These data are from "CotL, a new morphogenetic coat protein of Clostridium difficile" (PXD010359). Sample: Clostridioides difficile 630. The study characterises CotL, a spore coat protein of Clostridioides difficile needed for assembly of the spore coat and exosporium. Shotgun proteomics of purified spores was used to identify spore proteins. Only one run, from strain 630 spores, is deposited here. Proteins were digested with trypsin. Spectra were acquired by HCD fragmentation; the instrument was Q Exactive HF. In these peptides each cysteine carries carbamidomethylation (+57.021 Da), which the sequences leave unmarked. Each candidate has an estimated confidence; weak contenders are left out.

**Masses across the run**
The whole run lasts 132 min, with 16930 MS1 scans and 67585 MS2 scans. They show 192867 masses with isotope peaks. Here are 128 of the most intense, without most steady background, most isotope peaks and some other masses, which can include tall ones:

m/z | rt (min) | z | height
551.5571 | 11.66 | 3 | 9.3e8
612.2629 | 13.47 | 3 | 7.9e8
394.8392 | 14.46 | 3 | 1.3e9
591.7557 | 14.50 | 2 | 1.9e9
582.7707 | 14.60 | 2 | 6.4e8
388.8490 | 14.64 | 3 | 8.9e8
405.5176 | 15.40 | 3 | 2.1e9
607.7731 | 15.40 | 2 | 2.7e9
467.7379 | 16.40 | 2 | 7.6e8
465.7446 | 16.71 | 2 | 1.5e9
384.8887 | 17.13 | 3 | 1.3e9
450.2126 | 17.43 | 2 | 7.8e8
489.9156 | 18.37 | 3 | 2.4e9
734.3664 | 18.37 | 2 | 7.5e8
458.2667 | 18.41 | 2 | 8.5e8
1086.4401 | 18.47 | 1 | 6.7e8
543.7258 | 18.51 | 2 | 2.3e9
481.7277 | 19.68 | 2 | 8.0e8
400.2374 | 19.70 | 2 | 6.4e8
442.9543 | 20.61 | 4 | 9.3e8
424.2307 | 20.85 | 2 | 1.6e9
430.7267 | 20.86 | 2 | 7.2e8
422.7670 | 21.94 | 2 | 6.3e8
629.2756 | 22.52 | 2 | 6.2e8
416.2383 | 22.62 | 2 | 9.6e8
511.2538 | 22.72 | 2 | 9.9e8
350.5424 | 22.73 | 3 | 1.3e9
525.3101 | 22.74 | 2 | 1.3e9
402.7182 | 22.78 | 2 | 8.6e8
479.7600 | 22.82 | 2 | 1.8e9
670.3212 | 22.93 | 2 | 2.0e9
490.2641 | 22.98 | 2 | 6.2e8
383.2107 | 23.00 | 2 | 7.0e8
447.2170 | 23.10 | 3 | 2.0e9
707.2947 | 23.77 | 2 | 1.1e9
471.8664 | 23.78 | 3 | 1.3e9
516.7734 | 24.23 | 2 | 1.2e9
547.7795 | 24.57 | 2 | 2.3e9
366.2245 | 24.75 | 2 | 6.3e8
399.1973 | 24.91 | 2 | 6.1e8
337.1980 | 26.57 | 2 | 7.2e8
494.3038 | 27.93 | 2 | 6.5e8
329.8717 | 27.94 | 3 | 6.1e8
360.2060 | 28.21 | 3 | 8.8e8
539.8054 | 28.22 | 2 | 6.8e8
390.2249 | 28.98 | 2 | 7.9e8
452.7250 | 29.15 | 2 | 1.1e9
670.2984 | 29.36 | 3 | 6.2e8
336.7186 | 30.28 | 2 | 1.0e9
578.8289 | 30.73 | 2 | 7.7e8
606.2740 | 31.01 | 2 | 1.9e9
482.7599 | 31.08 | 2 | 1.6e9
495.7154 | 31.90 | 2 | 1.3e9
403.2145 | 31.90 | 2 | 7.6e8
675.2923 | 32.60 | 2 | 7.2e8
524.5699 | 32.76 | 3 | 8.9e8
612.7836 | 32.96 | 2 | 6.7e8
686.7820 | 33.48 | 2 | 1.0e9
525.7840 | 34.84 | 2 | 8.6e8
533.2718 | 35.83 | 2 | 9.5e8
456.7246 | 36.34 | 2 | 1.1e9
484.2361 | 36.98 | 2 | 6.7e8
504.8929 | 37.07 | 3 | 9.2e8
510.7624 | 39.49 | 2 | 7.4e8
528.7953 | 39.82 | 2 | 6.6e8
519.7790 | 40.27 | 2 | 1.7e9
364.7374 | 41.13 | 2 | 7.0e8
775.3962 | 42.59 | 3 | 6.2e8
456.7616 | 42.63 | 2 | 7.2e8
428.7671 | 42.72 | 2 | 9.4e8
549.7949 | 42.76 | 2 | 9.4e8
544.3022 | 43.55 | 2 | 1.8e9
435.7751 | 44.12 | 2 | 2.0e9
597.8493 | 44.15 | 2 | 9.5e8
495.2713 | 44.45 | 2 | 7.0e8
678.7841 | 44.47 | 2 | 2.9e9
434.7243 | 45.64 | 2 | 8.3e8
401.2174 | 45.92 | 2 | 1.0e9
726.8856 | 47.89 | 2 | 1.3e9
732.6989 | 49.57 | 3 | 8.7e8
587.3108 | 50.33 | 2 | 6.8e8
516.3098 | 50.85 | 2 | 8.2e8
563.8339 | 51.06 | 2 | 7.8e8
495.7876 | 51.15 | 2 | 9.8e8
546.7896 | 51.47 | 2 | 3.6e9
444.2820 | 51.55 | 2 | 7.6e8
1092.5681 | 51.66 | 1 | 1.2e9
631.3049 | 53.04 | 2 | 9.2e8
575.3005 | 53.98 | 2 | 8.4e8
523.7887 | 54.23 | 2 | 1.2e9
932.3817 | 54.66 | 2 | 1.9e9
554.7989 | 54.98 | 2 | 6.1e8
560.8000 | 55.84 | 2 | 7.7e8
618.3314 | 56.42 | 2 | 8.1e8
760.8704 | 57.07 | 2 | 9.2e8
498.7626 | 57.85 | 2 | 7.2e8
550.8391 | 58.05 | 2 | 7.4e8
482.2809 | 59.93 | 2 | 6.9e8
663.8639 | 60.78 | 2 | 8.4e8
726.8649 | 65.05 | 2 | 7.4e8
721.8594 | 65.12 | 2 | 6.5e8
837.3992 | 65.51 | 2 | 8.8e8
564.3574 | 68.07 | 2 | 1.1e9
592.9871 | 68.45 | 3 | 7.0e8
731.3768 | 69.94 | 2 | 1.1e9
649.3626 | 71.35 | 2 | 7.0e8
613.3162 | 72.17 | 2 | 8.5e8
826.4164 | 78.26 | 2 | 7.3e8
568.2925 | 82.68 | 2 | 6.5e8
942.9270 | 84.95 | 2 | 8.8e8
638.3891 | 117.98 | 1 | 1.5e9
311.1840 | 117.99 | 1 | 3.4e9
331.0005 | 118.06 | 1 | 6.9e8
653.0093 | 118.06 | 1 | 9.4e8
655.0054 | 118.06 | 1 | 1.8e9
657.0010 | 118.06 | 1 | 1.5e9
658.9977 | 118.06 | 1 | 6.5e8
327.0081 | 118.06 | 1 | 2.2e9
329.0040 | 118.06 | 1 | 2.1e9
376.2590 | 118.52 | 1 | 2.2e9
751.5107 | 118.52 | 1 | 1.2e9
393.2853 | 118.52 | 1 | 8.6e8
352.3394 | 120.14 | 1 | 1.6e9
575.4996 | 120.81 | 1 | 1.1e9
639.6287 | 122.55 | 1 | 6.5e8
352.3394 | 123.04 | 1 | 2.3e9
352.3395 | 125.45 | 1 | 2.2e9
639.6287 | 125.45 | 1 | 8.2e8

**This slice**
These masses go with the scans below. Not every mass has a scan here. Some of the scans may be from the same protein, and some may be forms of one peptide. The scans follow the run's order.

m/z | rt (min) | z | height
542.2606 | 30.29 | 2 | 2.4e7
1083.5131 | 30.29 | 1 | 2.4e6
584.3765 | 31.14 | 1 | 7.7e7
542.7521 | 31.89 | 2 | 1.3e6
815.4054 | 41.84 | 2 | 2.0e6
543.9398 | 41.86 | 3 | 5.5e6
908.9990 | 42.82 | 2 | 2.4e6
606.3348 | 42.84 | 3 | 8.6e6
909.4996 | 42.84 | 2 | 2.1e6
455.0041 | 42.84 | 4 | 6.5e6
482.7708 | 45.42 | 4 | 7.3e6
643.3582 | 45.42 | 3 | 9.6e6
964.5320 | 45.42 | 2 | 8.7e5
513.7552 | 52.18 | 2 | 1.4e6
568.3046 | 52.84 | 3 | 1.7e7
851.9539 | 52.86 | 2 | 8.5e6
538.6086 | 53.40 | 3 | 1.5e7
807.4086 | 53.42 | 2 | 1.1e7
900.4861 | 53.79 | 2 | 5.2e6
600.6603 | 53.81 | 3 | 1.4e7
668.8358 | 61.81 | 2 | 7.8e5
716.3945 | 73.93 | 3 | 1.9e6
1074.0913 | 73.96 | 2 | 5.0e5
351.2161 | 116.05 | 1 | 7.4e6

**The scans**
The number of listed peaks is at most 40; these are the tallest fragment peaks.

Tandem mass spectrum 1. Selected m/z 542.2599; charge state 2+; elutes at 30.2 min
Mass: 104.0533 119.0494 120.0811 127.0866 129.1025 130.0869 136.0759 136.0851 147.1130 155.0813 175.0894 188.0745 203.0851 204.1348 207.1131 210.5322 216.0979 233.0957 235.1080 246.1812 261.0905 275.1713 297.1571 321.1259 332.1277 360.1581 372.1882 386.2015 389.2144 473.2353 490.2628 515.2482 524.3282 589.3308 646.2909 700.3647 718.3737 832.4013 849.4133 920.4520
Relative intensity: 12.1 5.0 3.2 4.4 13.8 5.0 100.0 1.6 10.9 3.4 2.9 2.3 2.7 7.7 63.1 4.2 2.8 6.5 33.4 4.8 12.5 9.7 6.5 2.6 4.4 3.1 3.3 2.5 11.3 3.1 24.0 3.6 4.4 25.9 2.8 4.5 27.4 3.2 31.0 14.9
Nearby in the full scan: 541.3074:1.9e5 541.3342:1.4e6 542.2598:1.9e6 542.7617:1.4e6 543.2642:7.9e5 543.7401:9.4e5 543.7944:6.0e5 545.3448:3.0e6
Assignments: 147.1130 = y1; 204.1348 = y2; 275.1713 = y3; 389.2144 = y4; 490.2628 = y5; 589.3308 = y6; 718.3737 = y7; 849.4133 = y8; 920.4520 = y9; 235.1080 = b2; 129.1025 = y1-H2O; 130.0869 = y1-NH3; 372.1882 = y4-NH3; 473.2353 = y5-NH3; 700.3647 = y7-H2O; 207.1131 = a2; 175.0894 = internal AM-CO; 203.0851 = internal AM; 216.0979 = internal TN; 233.0957 = internal ME-CO; 261.0905 = internal ME; 332.1277 = internal AME; 360.1581 = internal MEV; 386.2015 = internal VTNA; 104.0533 = immonium M; 136.0759 = immonium Y
ID: YAMEVTNAGK
Probability correct: 99%
From: Electron transfer protein (prdC, Q17ZZ2)

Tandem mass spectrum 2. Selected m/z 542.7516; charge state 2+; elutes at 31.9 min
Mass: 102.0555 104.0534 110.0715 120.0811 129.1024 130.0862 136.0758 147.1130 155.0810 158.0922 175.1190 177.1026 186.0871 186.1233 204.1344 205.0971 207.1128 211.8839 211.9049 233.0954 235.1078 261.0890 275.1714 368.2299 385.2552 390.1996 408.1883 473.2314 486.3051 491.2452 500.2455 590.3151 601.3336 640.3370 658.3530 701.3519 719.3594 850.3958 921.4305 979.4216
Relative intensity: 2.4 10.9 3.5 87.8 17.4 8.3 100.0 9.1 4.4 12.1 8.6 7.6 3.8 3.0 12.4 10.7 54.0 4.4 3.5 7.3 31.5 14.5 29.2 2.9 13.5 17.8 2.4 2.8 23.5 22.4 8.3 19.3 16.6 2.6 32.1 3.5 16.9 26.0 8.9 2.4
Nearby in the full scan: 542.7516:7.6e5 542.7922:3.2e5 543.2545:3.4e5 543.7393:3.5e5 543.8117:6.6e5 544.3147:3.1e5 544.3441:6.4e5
Against scan 1, the neutral mass is about 0.98 Da heavier. Recurring here: scan 1's b2, y1, y2 and y3. Shifted by that mass: scan 1's y4 to 390.1996, y5 to 491.2452, y6 to 590.3151, y7 to 719.3594, y8 to 850.3958.
Assignments: 147.1130 = y1; 204.1344 = y2; 275.1714 = y3; 390.1996 = y4; 491.2452 = y5; 590.3151 = y6; 719.3594 = y7; 850.3958 = y8; 921.4305 = y9; 235.1078 = b2; 129.1024 = y1-H2O; 130.0862 = y1-NH3; 186.1233 = y2-H2O; 473.2314 = y5-H2O; 701.3519 = y7-H2O; 207.1128 = a2; 233.0954 = internal ME-CO; 261.0890 = internal ME; 102.0555 = immonium E; 104.0534 = immonium M; 136.0758 = immonium Y
ID: YAMEVTN(+0.98)AGK
Probability correct: 99%
From: Electron transfer protein (prdC, Q17ZZ2)

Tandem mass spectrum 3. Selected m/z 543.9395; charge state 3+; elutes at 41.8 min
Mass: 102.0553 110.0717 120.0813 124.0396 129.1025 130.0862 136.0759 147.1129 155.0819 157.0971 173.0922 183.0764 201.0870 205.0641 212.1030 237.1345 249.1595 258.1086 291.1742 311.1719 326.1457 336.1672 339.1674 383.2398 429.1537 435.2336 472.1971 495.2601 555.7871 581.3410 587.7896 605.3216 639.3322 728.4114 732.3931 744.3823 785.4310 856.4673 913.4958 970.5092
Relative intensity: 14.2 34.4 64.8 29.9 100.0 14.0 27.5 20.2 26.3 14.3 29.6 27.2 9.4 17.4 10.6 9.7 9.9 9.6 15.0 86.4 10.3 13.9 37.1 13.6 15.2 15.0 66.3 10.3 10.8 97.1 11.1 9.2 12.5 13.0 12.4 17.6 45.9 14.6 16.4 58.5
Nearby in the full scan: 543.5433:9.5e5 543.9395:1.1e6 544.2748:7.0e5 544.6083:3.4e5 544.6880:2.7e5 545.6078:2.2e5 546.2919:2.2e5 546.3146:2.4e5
Assignments: 147.1129 = y1; 383.2398 = y3; 581.3410 = y5; 291.1742 = y5++; 728.4114 = y6; 785.4310 = y7; 856.4673 = y8; 913.4958 = y9; 970.5092 = y10; 587.7896 = y12++; 201.0870 = b2; 258.1086 = b3; 129.1025 = y1-H2O; 130.0862 = y1-NH3; 555.7871 = y12-CH4SO++; 183.0764 = b2-H2O; 339.1674 = b4-H2O; 495.2601 = b6-H2O; 102.0553 = a1; 173.0922 = a2; 157.0971 = internal GV; 205.0641 = internal GM(+15.99); 237.1345 = internal HV; 336.1672 = internal PTH; 435.2336 = internal PTHV; 110.0717 = immonium H; 120.0813 = immonium F
ID: EAGVVGM(+15.99)GGAGFPTHVK
Probability correct: 99%
From: Electron transfer protein (prdC, Q17ZZ2)

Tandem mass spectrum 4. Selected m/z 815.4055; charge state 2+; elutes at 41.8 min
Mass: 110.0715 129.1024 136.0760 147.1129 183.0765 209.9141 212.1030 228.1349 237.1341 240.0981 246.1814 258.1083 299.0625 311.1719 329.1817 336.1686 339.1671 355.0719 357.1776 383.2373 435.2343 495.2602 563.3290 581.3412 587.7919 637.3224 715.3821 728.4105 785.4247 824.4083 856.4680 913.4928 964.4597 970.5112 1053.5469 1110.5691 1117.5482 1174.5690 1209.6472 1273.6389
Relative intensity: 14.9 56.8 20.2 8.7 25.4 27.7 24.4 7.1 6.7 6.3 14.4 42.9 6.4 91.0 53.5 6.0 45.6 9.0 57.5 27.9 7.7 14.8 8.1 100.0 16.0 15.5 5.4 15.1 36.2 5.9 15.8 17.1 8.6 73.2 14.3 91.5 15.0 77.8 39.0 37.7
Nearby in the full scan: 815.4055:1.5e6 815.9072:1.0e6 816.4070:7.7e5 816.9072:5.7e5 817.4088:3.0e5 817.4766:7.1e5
Same neutral mass as scan 3, at another charge and at about the same time. Shared peaks include that scan's y3, y5, y6, y7, y8, y9, y10 and y12++.
Assignments: 147.1129 = y1; 246.1814 = y2; 383.2373 = y3; 581.3412 = y5; 728.4105 = y6; 785.4247 = y7; 856.4680 = y8; 913.4928 = y9; 970.5112 = y10; 1117.5482 = y11; 1174.5690 = y12; 587.7919 = y12++; 1273.6389 = y13; 637.3224 = y13++; 258.1083 = b3; 357.1776 = b4; 129.1024 = y1-H2O; 563.3290 = y5-H2O; 1053.5469 = y11-CH4SO; 1110.5691 = y12-CH4SO; 183.0765 = b2-H2O; 240.0981 = b3-H2O; 339.1671 = b4-H2O; 495.2602 = b6-H2O; 329.1817 = a4; 228.1349 = internal AGV; 237.1341 = internal HV; 336.1686 = internal PTH; 435.2343 = internal PTHV; 110.0715 = immonium H
ID: EAGVVGM(+15.99)GGAGFPTHVK
Probability correct: 99%
From: Electron transfer protein (prdC, Q17ZZ2)

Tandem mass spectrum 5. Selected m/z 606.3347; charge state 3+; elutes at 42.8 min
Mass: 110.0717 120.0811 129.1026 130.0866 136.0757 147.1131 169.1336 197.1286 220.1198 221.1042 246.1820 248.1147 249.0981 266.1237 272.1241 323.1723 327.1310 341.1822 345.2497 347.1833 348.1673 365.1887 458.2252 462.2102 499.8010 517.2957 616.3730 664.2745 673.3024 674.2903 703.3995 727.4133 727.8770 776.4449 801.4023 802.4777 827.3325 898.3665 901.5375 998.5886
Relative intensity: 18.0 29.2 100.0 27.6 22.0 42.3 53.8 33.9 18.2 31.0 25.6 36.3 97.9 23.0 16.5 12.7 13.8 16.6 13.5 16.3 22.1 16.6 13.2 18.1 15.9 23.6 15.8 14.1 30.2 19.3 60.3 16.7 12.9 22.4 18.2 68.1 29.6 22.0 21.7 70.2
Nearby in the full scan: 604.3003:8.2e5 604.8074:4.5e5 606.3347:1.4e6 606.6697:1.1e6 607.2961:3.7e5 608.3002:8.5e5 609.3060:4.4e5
Assignments: 147.1131 = y1; 246.1820 = y2; 345.2497 = y3; 517.2957 = y5; 616.3730 = y6; 703.3995 = y7; 802.4777 = y8; 901.5375 = y9; 998.5886 = y10; 499.8010 = y10++; 776.4449 = y16++; 266.1237 = b2; 365.1887 = b3; 129.1026 = y1-H2O; 130.0866 = y1-NH3; 248.1147 = b2-H2O; 249.0981 = b2-NH3; 347.1833 = b3-H2O; 348.1673 = b3-NH3; 462.2102 = b5-NH3; 673.3024 = b7-H2O; 674.2903 = b7-NH3; 801.4023 = b8-H2O; 727.8770 = b15-H2O++; 169.1336 = internal PV-CO; 197.1286 = internal PV; 272.1241 = internal VGD; 327.1310 = internal GGPD; 341.1822 = internal PDK; 110.0717 = immonium H
ID: QHVGGPDKPVVSVGDVVK
Probability correct: 99%
From: Electron transfer protein (prdC, Q17ZZ2)

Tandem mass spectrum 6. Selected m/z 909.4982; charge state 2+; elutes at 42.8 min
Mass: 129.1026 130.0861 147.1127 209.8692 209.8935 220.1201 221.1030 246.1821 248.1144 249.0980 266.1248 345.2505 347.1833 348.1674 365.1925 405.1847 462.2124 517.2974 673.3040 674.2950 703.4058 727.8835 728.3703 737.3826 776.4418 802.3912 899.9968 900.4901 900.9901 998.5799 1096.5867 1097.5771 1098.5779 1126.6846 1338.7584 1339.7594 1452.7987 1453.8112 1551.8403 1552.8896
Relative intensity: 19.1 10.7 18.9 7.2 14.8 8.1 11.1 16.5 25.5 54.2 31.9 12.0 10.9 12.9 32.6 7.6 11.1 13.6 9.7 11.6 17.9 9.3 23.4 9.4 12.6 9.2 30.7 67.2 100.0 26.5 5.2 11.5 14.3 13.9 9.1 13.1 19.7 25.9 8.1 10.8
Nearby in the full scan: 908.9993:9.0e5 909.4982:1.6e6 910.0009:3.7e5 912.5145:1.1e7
Assignments: 147.1127 = y1; 246.1821 = y2; 345.2505 = y3; 517.2974 = y5; 703.4058 = y7; 998.5799 = y10; 1126.6846 = y11; 1338.7584 = y13; 1452.7987 = y15; 776.4418 = y16++; 266.1248 = b2; 365.1925 = b3; 129.1026 = y1-H2O; 130.0861 = y1-NH3; 248.1144 = b2-H2O; 249.0980 = b2-NH3; 347.1833 = b3-H2O; 348.1674 = b3-NH3; 405.1847 = b4-NH3; 462.2124 = b5-NH3; 673.3040 = b7-H2O; 674.2950 = b7-NH3; 802.3912 = b8-NH3; 1096.5867 = b11-H2O; 1097.5771 = b11-NH3; 727.8835 = b15-H2O++; 728.3703 = b15-NH3++; 899.9968 = precursor-H2O++; 900.4901 = precursor-NH3++; 900.9901 = precursor-NH3++ isotope; 1098.5779 = b11-NH3 isotope; 1339.7594 = y13 isotope; 1453.8112 = y15 isotope
ID: QHVGGPDKPVVSVGDVVK with an M+1 precursor
Probability correct: 99%
From: Electron transfer protein (prdC, Q17ZZ2)

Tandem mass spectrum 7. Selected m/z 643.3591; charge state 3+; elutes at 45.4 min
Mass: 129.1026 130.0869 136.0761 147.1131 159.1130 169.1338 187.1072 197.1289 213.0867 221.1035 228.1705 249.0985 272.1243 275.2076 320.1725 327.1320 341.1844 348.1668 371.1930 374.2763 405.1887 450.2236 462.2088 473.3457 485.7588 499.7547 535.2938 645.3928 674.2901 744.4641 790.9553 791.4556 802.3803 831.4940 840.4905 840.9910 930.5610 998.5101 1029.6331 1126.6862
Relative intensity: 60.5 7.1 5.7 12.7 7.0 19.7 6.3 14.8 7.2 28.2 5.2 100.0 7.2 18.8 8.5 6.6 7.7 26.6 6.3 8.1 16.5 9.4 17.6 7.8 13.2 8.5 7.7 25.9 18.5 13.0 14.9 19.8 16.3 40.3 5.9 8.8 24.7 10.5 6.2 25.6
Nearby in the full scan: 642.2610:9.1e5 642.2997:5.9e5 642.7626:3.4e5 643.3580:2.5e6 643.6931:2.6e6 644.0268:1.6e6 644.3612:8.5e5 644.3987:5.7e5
Assignments: 147.1131 = y1; 275.2076 = y2; 374.2763 = y3; 473.3457 = y4; 645.3928 = y6; 744.4641 = y7; 831.4940 = y8; 930.5610 = y9; 1029.6331 = y10; 1126.6862 = y11; 790.9553 = y16++; 840.4905 = y17++; 249.0985 = b2; 348.1668 = b3; 405.1887 = b4; 462.2088 = b5; 674.2901 = b7; 802.3803 = b8; 450.2236 = b9++; 998.5101 = b10; 499.7547 = b10++; 129.1026 = y1-H2O; 130.0869 = y1-NH3; 221.1035 = a2; 320.1725 = a3; 159.1130 = internal VS-CO; 169.1338 = internal PV-CO; 187.1072 = internal VS; 197.1289 = internal PV; 213.0867 = internal PD; 228.1705 = internal VK; 272.1243 = internal VGD; 327.1320 = internal GGPD; 341.1844 = internal PDK; 371.1930 = internal VGDV; 791.4556 = y16++ isotope; 840.9910 = y17++ isotope
ID: (-17.03)-QHVGGPDKPVVSVGDVVKK
Probability correct: 99%
From: Electron transfer protein (prdC, Q17ZZ2)

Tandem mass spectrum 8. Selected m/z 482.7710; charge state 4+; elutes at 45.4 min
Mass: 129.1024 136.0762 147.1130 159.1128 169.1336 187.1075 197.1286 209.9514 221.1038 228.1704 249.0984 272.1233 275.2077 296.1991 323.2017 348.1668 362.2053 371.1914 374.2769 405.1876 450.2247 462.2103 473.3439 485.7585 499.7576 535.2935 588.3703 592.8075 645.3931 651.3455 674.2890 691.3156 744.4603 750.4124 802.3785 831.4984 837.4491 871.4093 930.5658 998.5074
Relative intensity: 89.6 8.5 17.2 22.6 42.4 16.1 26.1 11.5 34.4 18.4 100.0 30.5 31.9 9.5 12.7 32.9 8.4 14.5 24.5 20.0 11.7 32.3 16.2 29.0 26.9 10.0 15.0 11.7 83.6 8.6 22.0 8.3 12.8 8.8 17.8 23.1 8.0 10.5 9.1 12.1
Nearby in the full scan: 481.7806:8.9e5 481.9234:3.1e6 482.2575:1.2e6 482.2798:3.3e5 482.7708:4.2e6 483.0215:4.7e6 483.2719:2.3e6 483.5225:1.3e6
The same neutral mass as scan 7, in a different charge state and at about the same time. Shared peaks include that scan's y1, y2, y3, y4, y6, y7, y8 and y9.
Assignments: 147.1130 = y1; 275.2077 = y2; 374.2769 = y3; 473.3439 = y4; 588.3703 = y5; 645.3931 = y6; 323.2017 = y6++; 744.4603 = y7; 831.4984 = y8; 930.5658 = y9; 249.0984 = b2; 348.1668 = b3; 405.1876 = b4; 462.2103 = b5; 674.2890 = b7; 802.3785 = b8; 450.2247 = b9++; 998.5074 = b10; 499.7576 = b10++; 592.8075 = b12++; 129.1024 = y1-H2O; 221.1038 = a2; 159.1128 = internal VS-CO; 169.1336 = internal PV-CO; 187.1075 = internal VS; 197.1286 = internal PV; 228.1704 = internal VK; 272.1233 = internal VGD; 296.1991 = internal PVV; 371.1914 = internal VGDV
ID: (-17.03)-QHVGGPDKPVVSVGDVVKK
Probability correct: 99%
From: Electron transfer protein (prdC, Q17ZZ2)

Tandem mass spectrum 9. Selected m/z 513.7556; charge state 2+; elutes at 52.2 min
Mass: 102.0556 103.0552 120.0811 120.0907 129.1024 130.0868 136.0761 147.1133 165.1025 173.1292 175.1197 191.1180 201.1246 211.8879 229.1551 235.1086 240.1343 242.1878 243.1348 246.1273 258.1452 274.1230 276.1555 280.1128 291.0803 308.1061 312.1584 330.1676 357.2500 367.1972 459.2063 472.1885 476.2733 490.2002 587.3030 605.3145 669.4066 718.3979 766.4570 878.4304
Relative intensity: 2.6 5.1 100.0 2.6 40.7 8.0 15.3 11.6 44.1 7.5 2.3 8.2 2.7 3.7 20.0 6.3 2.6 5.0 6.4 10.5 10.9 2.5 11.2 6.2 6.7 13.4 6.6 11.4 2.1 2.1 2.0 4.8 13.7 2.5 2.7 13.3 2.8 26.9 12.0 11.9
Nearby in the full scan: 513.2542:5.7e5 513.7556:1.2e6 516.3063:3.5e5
Assignments: 147.1133 = y1; 276.1555 = y2; 476.2733 = y4; 605.3145 = y5; 718.3979 = y6; 878.4304 = y7; 308.1061 = b2; 129.1024 = y1-H2O; 130.0868 = y1-NH3; 258.1452 = y2-H2O; 587.3030 = y5-H2O; 280.1128 = a2; 173.1292 = internal SI-CO; 201.1246 = internal SI; 243.1348 = internal IE; 246.1273 = internal CI-CO; 274.1230 = internal CI; 312.1584 = internal IES-H2O; 330.1676 = internal IES; 459.2063 = internal ESIE; 490.2002 = internal CIES; 102.0556 = immonium E; 120.0811 = immonium F
ID: FCIESIEK with an M+1 precursor
Probability correct: 99%
From: Membrane protein (CD630_10440, Q18AP2)

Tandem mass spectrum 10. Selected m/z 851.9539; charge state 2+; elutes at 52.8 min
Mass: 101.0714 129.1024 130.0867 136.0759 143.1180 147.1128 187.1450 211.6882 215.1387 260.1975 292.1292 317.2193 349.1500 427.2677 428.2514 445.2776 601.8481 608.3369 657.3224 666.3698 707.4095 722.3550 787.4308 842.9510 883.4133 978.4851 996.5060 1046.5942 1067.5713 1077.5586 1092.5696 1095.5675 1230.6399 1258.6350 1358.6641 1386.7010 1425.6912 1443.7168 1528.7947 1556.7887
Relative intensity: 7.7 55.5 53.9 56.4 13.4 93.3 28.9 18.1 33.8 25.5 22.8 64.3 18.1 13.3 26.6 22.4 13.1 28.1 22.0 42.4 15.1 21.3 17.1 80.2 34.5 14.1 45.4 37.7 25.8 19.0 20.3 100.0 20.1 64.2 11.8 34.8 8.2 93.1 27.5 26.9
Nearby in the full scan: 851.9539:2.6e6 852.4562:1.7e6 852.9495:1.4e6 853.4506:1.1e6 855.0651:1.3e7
Assignments: 147.1128 = y1; 260.1975 = y2; 317.2193 = y3; 445.2776 = y4; 608.3369 = y5; 707.4095 = y6; 1046.5942 = y9; 601.8481 = y10++; 666.3698 = y11++; 787.4308 = y13++; 657.3224 = b5; 883.4133 = b7; 996.5060 = b8; 1095.5675 = b9; 1258.6350 = b10; 1386.7010 = b11; 1443.7168 = b12; 722.3550 = b12++; 1556.7887 = b13; 129.1024 = y1-H2O; 130.0867 = y1-NH3; 427.2677 = y4-H2O; 428.2514 = y4-NH3; 978.4851 = b8-H2O; 1077.5586 = b9-H2O; 1425.6912 = b12-H2O; 215.1387 = a2; 1067.5713 = a9; 1230.6399 = a10; 1528.7947 = a13; 842.9510 = precursor-H2O++; 292.1292 = internal YQ; 349.1500 = internal YQG; 101.0714 = immonium Q; 136.0759 = immonium Y
ID: EIEERPEIVYQGIK
Probability correct: 99%
From: Electron transfer protein (prdC, Q17ZZ2)

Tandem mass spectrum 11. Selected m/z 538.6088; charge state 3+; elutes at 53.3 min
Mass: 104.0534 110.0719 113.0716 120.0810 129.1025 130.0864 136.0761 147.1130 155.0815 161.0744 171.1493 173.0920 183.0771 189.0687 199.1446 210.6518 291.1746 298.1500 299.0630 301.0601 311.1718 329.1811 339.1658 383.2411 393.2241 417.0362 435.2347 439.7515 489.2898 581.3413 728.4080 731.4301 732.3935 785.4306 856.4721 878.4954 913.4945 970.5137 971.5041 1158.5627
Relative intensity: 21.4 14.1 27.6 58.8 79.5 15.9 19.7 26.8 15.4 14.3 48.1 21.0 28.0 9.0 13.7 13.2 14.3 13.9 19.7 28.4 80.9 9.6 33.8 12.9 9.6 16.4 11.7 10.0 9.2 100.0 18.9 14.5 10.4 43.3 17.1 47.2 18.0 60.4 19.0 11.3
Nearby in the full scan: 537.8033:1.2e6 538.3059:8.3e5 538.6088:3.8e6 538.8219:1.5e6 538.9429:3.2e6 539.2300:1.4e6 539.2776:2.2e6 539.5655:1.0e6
Against scan 4, the neutral mass is about 15.99 Da lighter. Shared peaks include that scan's y1, y3, y5, y6, y7, y8, y9 and y10. Shifted by that mass: scan 4's y12 to 1158.5627.
Assignments: 147.1130 = y1; 383.2411 = y3; 581.3413 = y5; 291.1746 = y5++; 728.4080 = y6; 785.4306 = y7; 393.2241 = y7++; 856.4721 = y8; 913.4945 = y9; 970.5137 = y10; 1158.5627 = y12; 129.1025 = y1-H2O; 130.0864 = y1-NH3; 183.0771 = b2-H2O; 339.1658 = b4-H2O; 173.0920 = a2; 161.0744 = internal GM-CO; 171.1493 = internal VV-CO; 189.0687 = internal GM; 199.1446 = internal VV; 435.2347 = internal PTHV; 104.0534 = immonium M; 110.0719 = immonium H; 120.0810 = immonium F
ID: EAGVVGMGGAGFPTHVK
Probability correct: 99%
From: Electron transfer protein (prdC, Q17ZZ2)

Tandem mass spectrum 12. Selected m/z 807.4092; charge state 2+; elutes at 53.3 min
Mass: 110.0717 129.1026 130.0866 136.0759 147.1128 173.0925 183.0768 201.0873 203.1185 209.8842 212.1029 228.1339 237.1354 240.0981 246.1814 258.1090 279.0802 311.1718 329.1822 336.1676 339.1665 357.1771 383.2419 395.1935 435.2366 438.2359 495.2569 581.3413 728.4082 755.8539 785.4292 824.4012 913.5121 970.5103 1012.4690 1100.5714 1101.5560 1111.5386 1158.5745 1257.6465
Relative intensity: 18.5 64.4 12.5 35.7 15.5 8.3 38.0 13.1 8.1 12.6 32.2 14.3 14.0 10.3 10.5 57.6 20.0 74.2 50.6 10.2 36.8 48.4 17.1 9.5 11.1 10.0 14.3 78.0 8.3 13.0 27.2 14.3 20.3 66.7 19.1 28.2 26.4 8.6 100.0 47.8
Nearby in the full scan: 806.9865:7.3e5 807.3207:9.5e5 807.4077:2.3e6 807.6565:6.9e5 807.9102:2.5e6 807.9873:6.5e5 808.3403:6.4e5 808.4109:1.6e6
The same neutral mass as scan 11, at another charge and at about the same time. The peaks in common include that scan's y1, y3, y5, y6, y7, y10 and y12.
Assignments: 147.1128 = y1; 246.1814 = y2; 383.2419 = y3; 581.3413 = y5; 728.4082 = y6; 785.4292 = y7; 970.5103 = y10; 1101.5560 = y11; 1158.5745 = y12; 1257.6465 = y13; 201.0873 = b2; 258.1090 = b3; 357.1771 = b4; 129.1026 = y1-H2O; 130.0866 = y1-NH3; 183.0768 = b2-H2O; 240.0981 = b3-H2O; 339.1665 = b4-H2O; 438.2359 = b5-H2O; 495.2569 = b6-H2O; 173.0925 = a2; 329.1822 = a4; 228.1339 = internal AGV; 237.1354 = internal HV; 336.1676 = internal PTH; 435.2366 = internal PTHV; 110.0717 = immonium H
ID: EAGVVGMGGAGFPTHVK
Probability correct: 99%
From: Electron transfer protein (prdC, Q17ZZ2)

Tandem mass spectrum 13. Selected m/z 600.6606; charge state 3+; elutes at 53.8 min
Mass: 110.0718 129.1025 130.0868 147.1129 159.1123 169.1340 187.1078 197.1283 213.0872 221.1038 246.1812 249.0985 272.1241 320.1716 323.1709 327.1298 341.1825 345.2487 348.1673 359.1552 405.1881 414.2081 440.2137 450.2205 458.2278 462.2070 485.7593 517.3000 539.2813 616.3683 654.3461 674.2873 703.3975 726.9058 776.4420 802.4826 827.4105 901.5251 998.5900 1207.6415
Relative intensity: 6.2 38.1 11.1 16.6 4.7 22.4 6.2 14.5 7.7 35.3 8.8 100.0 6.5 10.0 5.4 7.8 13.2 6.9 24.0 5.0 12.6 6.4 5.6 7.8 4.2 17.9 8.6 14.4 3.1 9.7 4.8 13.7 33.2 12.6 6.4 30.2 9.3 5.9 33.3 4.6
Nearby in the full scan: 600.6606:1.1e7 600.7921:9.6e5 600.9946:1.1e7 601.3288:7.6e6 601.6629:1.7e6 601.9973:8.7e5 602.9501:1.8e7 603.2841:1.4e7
Relative to scan 5, the neutral mass is about 17.02 Da lighter. The peaks in common include that scan's y2, y3, y5, y6, y7, y9, y10 and y16++. Moved by the same mass: that scan's b2 to 249.0985, b3 to 348.1673.
Assignments: 147.1129 = y1; 246.1812 = y2; 345.2487 = y3; 517.3000 = y5; 616.3683 = y6; 703.3975 = y7; 901.5251 = y9; 998.5900 = y10; 726.9058 = y15++; 776.4420 = y16++; 249.0985 = b2; 348.1673 = b3; 405.1881 = b4; 462.2070 = b5; 674.2873 = b7; 450.2205 = b9++; 129.1025 = y1-H2O; 130.0868 = y1-NH3; 221.1038 = a2; 320.1716 = a3; 159.1123 = internal VS-CO; 169.1340 = internal PV-CO; 187.1078 = internal VS; 197.1283 = internal PV; 213.0872 = internal PD; 272.1241 = internal VGD; 327.1298 = internal GGPD; 341.1825 = internal PDK; 359.1552 = internal SVGD; 110.0718 = immonium H
ID: (-17.03)-QHVGGPDKPVVSVGDVVK
Probability correct: 99%
From: Electron transfer protein (prdC, Q17ZZ2)

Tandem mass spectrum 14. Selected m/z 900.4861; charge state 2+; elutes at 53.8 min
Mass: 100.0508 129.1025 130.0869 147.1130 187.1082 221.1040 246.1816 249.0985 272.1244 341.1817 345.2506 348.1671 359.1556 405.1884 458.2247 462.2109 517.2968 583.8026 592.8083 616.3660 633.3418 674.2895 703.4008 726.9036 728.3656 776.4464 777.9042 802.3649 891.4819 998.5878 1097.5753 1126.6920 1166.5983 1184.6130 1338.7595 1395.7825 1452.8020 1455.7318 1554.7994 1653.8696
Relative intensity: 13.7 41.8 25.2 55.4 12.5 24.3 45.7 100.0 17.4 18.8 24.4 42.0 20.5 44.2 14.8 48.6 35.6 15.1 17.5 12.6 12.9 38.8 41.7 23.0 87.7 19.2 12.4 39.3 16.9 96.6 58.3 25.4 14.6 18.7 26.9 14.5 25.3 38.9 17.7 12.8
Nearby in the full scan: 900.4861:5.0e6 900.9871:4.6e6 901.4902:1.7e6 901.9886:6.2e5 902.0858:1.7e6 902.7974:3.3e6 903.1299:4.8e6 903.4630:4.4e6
Same neutral mass as scan 13, at another charge and at about the same time. Shared peaks include scan 13's y2, y3, y5, y6, y7, y10, y15++ and y16++.
Assignments: 147.1130 = y1; 246.1816 = y2; 345.2506 = y3; 517.2968 = y5; 616.3660 = y6; 703.4008 = y7; 998.5878 = y10; 1126.6920 = y11; 1338.7595 = y13; 1395.7825 = y14; 1452.8020 = y15; 726.9036 = y15++; 776.4464 = y16++; 249.0985 = b2; 348.1671 = b3; 405.1884 = b4; 462.2109 = b5; 674.2895 = b7; 1097.5753 = b11; 1184.6130 = b12; 592.8083 = b12++; 1455.7318 = b15; 728.3656 = b15++; 1554.7994 = b16; 777.9042 = b16++; 1653.8696 = b17; 129.1025 = y1-H2O; 130.0869 = y1-NH3; 1166.5983 = b12-H2O; 583.8026 = b12-H2O++; 633.3418 = b13-H2O++; 221.1040 = a2; 891.4819 = precursor-H2O++; 187.1082 = internal VS; 272.1244 = internal VGD; 341.1817 = internal PDK; 359.1556 = internal SVGD
ID: (-17.03)-QHVGGPDKPVVSVGDVVK
Probability correct: 99%
From: Electron transfer protein (prdC, Q17ZZ2)

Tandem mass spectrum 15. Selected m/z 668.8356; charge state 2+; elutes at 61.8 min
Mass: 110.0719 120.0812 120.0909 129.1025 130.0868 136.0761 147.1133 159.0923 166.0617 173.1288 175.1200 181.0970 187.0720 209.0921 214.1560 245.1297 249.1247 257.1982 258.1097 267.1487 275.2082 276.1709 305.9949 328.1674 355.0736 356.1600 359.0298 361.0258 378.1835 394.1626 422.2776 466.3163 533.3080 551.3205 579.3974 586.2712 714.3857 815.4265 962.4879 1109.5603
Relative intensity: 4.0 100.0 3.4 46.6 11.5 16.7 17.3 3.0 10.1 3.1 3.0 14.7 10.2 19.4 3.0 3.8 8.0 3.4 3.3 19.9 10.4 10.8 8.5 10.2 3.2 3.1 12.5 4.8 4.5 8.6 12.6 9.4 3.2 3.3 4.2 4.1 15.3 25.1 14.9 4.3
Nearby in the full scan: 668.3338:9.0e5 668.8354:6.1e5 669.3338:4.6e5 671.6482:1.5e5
Assignments: 147.1133 = y1; 275.2082 = y2; 422.2776 = y3; 551.3205 = y4; 714.3857 = y5; 815.4265 = y6; 1109.5603 = y8; 129.1025 = y1-H2O; 130.0868 = y1-NH3; 257.1982 = y2-H2O; 533.3080 = y4-H2O; 209.0921 = b2-H2O; 356.1600 = b3-H2O; 586.2712 = b9-H2O++; 245.1297 = internal PF; 249.1247 = internal FT; 276.1709 = internal FK; 394.1626 = internal TYE; 120.0812 = immonium F; 136.0761 = immonium Y
ID: EPFFTYEFKK with an M+1 precursor
Probability correct: 99%
From: Membrane protein (CD630_10440, Q18AP2)

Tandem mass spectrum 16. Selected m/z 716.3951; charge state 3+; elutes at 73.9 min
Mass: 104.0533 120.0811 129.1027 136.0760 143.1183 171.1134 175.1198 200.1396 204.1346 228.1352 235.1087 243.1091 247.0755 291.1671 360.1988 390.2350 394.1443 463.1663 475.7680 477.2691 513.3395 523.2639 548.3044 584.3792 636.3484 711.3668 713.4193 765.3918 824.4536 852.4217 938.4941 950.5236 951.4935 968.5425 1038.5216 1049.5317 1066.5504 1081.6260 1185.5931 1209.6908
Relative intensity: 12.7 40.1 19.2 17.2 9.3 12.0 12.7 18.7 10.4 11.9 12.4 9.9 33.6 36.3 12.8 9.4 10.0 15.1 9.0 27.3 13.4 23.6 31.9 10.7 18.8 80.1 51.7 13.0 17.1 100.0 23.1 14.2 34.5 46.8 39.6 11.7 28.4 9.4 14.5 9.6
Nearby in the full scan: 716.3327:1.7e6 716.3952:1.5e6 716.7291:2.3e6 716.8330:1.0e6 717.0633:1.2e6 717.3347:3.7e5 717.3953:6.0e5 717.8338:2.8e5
Assignments: 204.1346 = y2; 291.1671 = y3; 390.2350 = y4; 477.2691 = y5; 548.3044 = y6; 711.3668 = y7; 824.4536 = y8; 938.4941 = y9; 1066.5504 = y11; 513.3395 = b5; 584.3792 = b6; 713.4193 = b7; 968.5425 = b10; 1081.6260 = b11; 1209.6908 = b13; 129.1027 = y1-H2O; 1049.5317 = y11-NH3; 950.5236 = b10-H2O; 475.7680 = b10-H2O++; 143.1183 = internal GL-CO; 171.1134 = internal GL; 200.1396 = internal NI-CO; 228.1352 = internal NI; 235.1087 = internal YA; 243.1091 = internal GAN; 136.0760 = immonium Y
ID: KGTLIAEPTGLGANIYASVSGK
Probability correct: 99%
From: Electron transfer protein (prdC, Q17ZZ2)
Probably mixed in: MDFSVSELYGQR, 2+, precursor 716.33. Ions: 175.1198 = y1; 247.0755 = b2; 360.1988 = y3; 394.1443 = b3; 523.2639 = y4; 636.3484 = y5; 765.3918 = y6; 852.4217 = y7; 951.4935 = y8; 1038.5216 = y9; 1185.5931 = y10

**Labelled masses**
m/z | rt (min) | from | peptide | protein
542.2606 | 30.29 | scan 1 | YAMEVTNAGK | prdC
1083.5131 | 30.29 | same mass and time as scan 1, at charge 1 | YAMEVTNAGK | prdC
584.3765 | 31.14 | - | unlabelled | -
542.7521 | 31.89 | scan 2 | YAMEVTN(+0.98)AGK | prdC
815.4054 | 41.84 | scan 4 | EAGVVGM(+15.99)GGAGFPTHVK | prdC
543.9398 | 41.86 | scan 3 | EAGVVGM(+15.99)GGAGFPTHVK | prdC
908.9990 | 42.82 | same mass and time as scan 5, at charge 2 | QHVGGPDKPVVSVGDVVK | prdC
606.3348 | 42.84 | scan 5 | QHVGGPDKPVVSVGDVVK | prdC
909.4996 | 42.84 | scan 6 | QHVGGPDKPVVSVGDVVK with an M+1 precursor | prdC
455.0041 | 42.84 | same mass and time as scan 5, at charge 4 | QHVGGPDKPVVSVGDVVK | prdC
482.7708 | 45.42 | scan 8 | (-17.03)-QHVGGPDKPVVSVGDVVKK | prdC
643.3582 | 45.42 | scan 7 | (-17.03)-QHVGGPDKPVVSVGDVVKK | prdC
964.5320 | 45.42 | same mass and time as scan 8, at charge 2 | (-17.03)-QHVGGPDKPVVSVGDVVKK | prdC
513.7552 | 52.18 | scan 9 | FCIESIEK with an M+1 precursor | Membrane protein (Q18AP2)
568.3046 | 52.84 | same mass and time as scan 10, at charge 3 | EIEERPEIVYQGIK | prdC
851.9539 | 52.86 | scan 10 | EIEERPEIVYQGIK | prdC
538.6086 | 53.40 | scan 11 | EAGVVGMGGAGFPTHVK | prdC
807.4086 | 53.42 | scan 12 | EAGVVGMGGAGFPTHVK | prdC
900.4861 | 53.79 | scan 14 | (-17.03)-QHVGGPDKPVVSVGDVVK | prdC
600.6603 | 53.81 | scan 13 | (-17.03)-QHVGGPDKPVVSVGDVVK | prdC
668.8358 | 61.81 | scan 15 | EPFFTYEFKK with an M+1 precursor | Membrane protein (Q18AP2)
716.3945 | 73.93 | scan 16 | KGTLIAEPTGLGANIYASVSGK | prdC
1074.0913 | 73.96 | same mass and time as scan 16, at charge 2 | KGTLIAEPTGLGANIYASVSGK | prdC
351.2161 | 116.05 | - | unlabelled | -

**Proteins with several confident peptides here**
- Scans 1, 2, 3, 4, 5, 6, 7, 8, 10, 11, 12, 13, 14 and 16: 6 peptides of Electron transfer protein (prdC, Q17ZZ2). These scans cover residues 11-50, 85-101 and 128-151 of its 437 residues.
- Scans 9 and 15: 2 peptides of Membrane protein (CD630_10440, Q18AP2). These scans cover residues 278-287 and 400-407 of its 417 residues.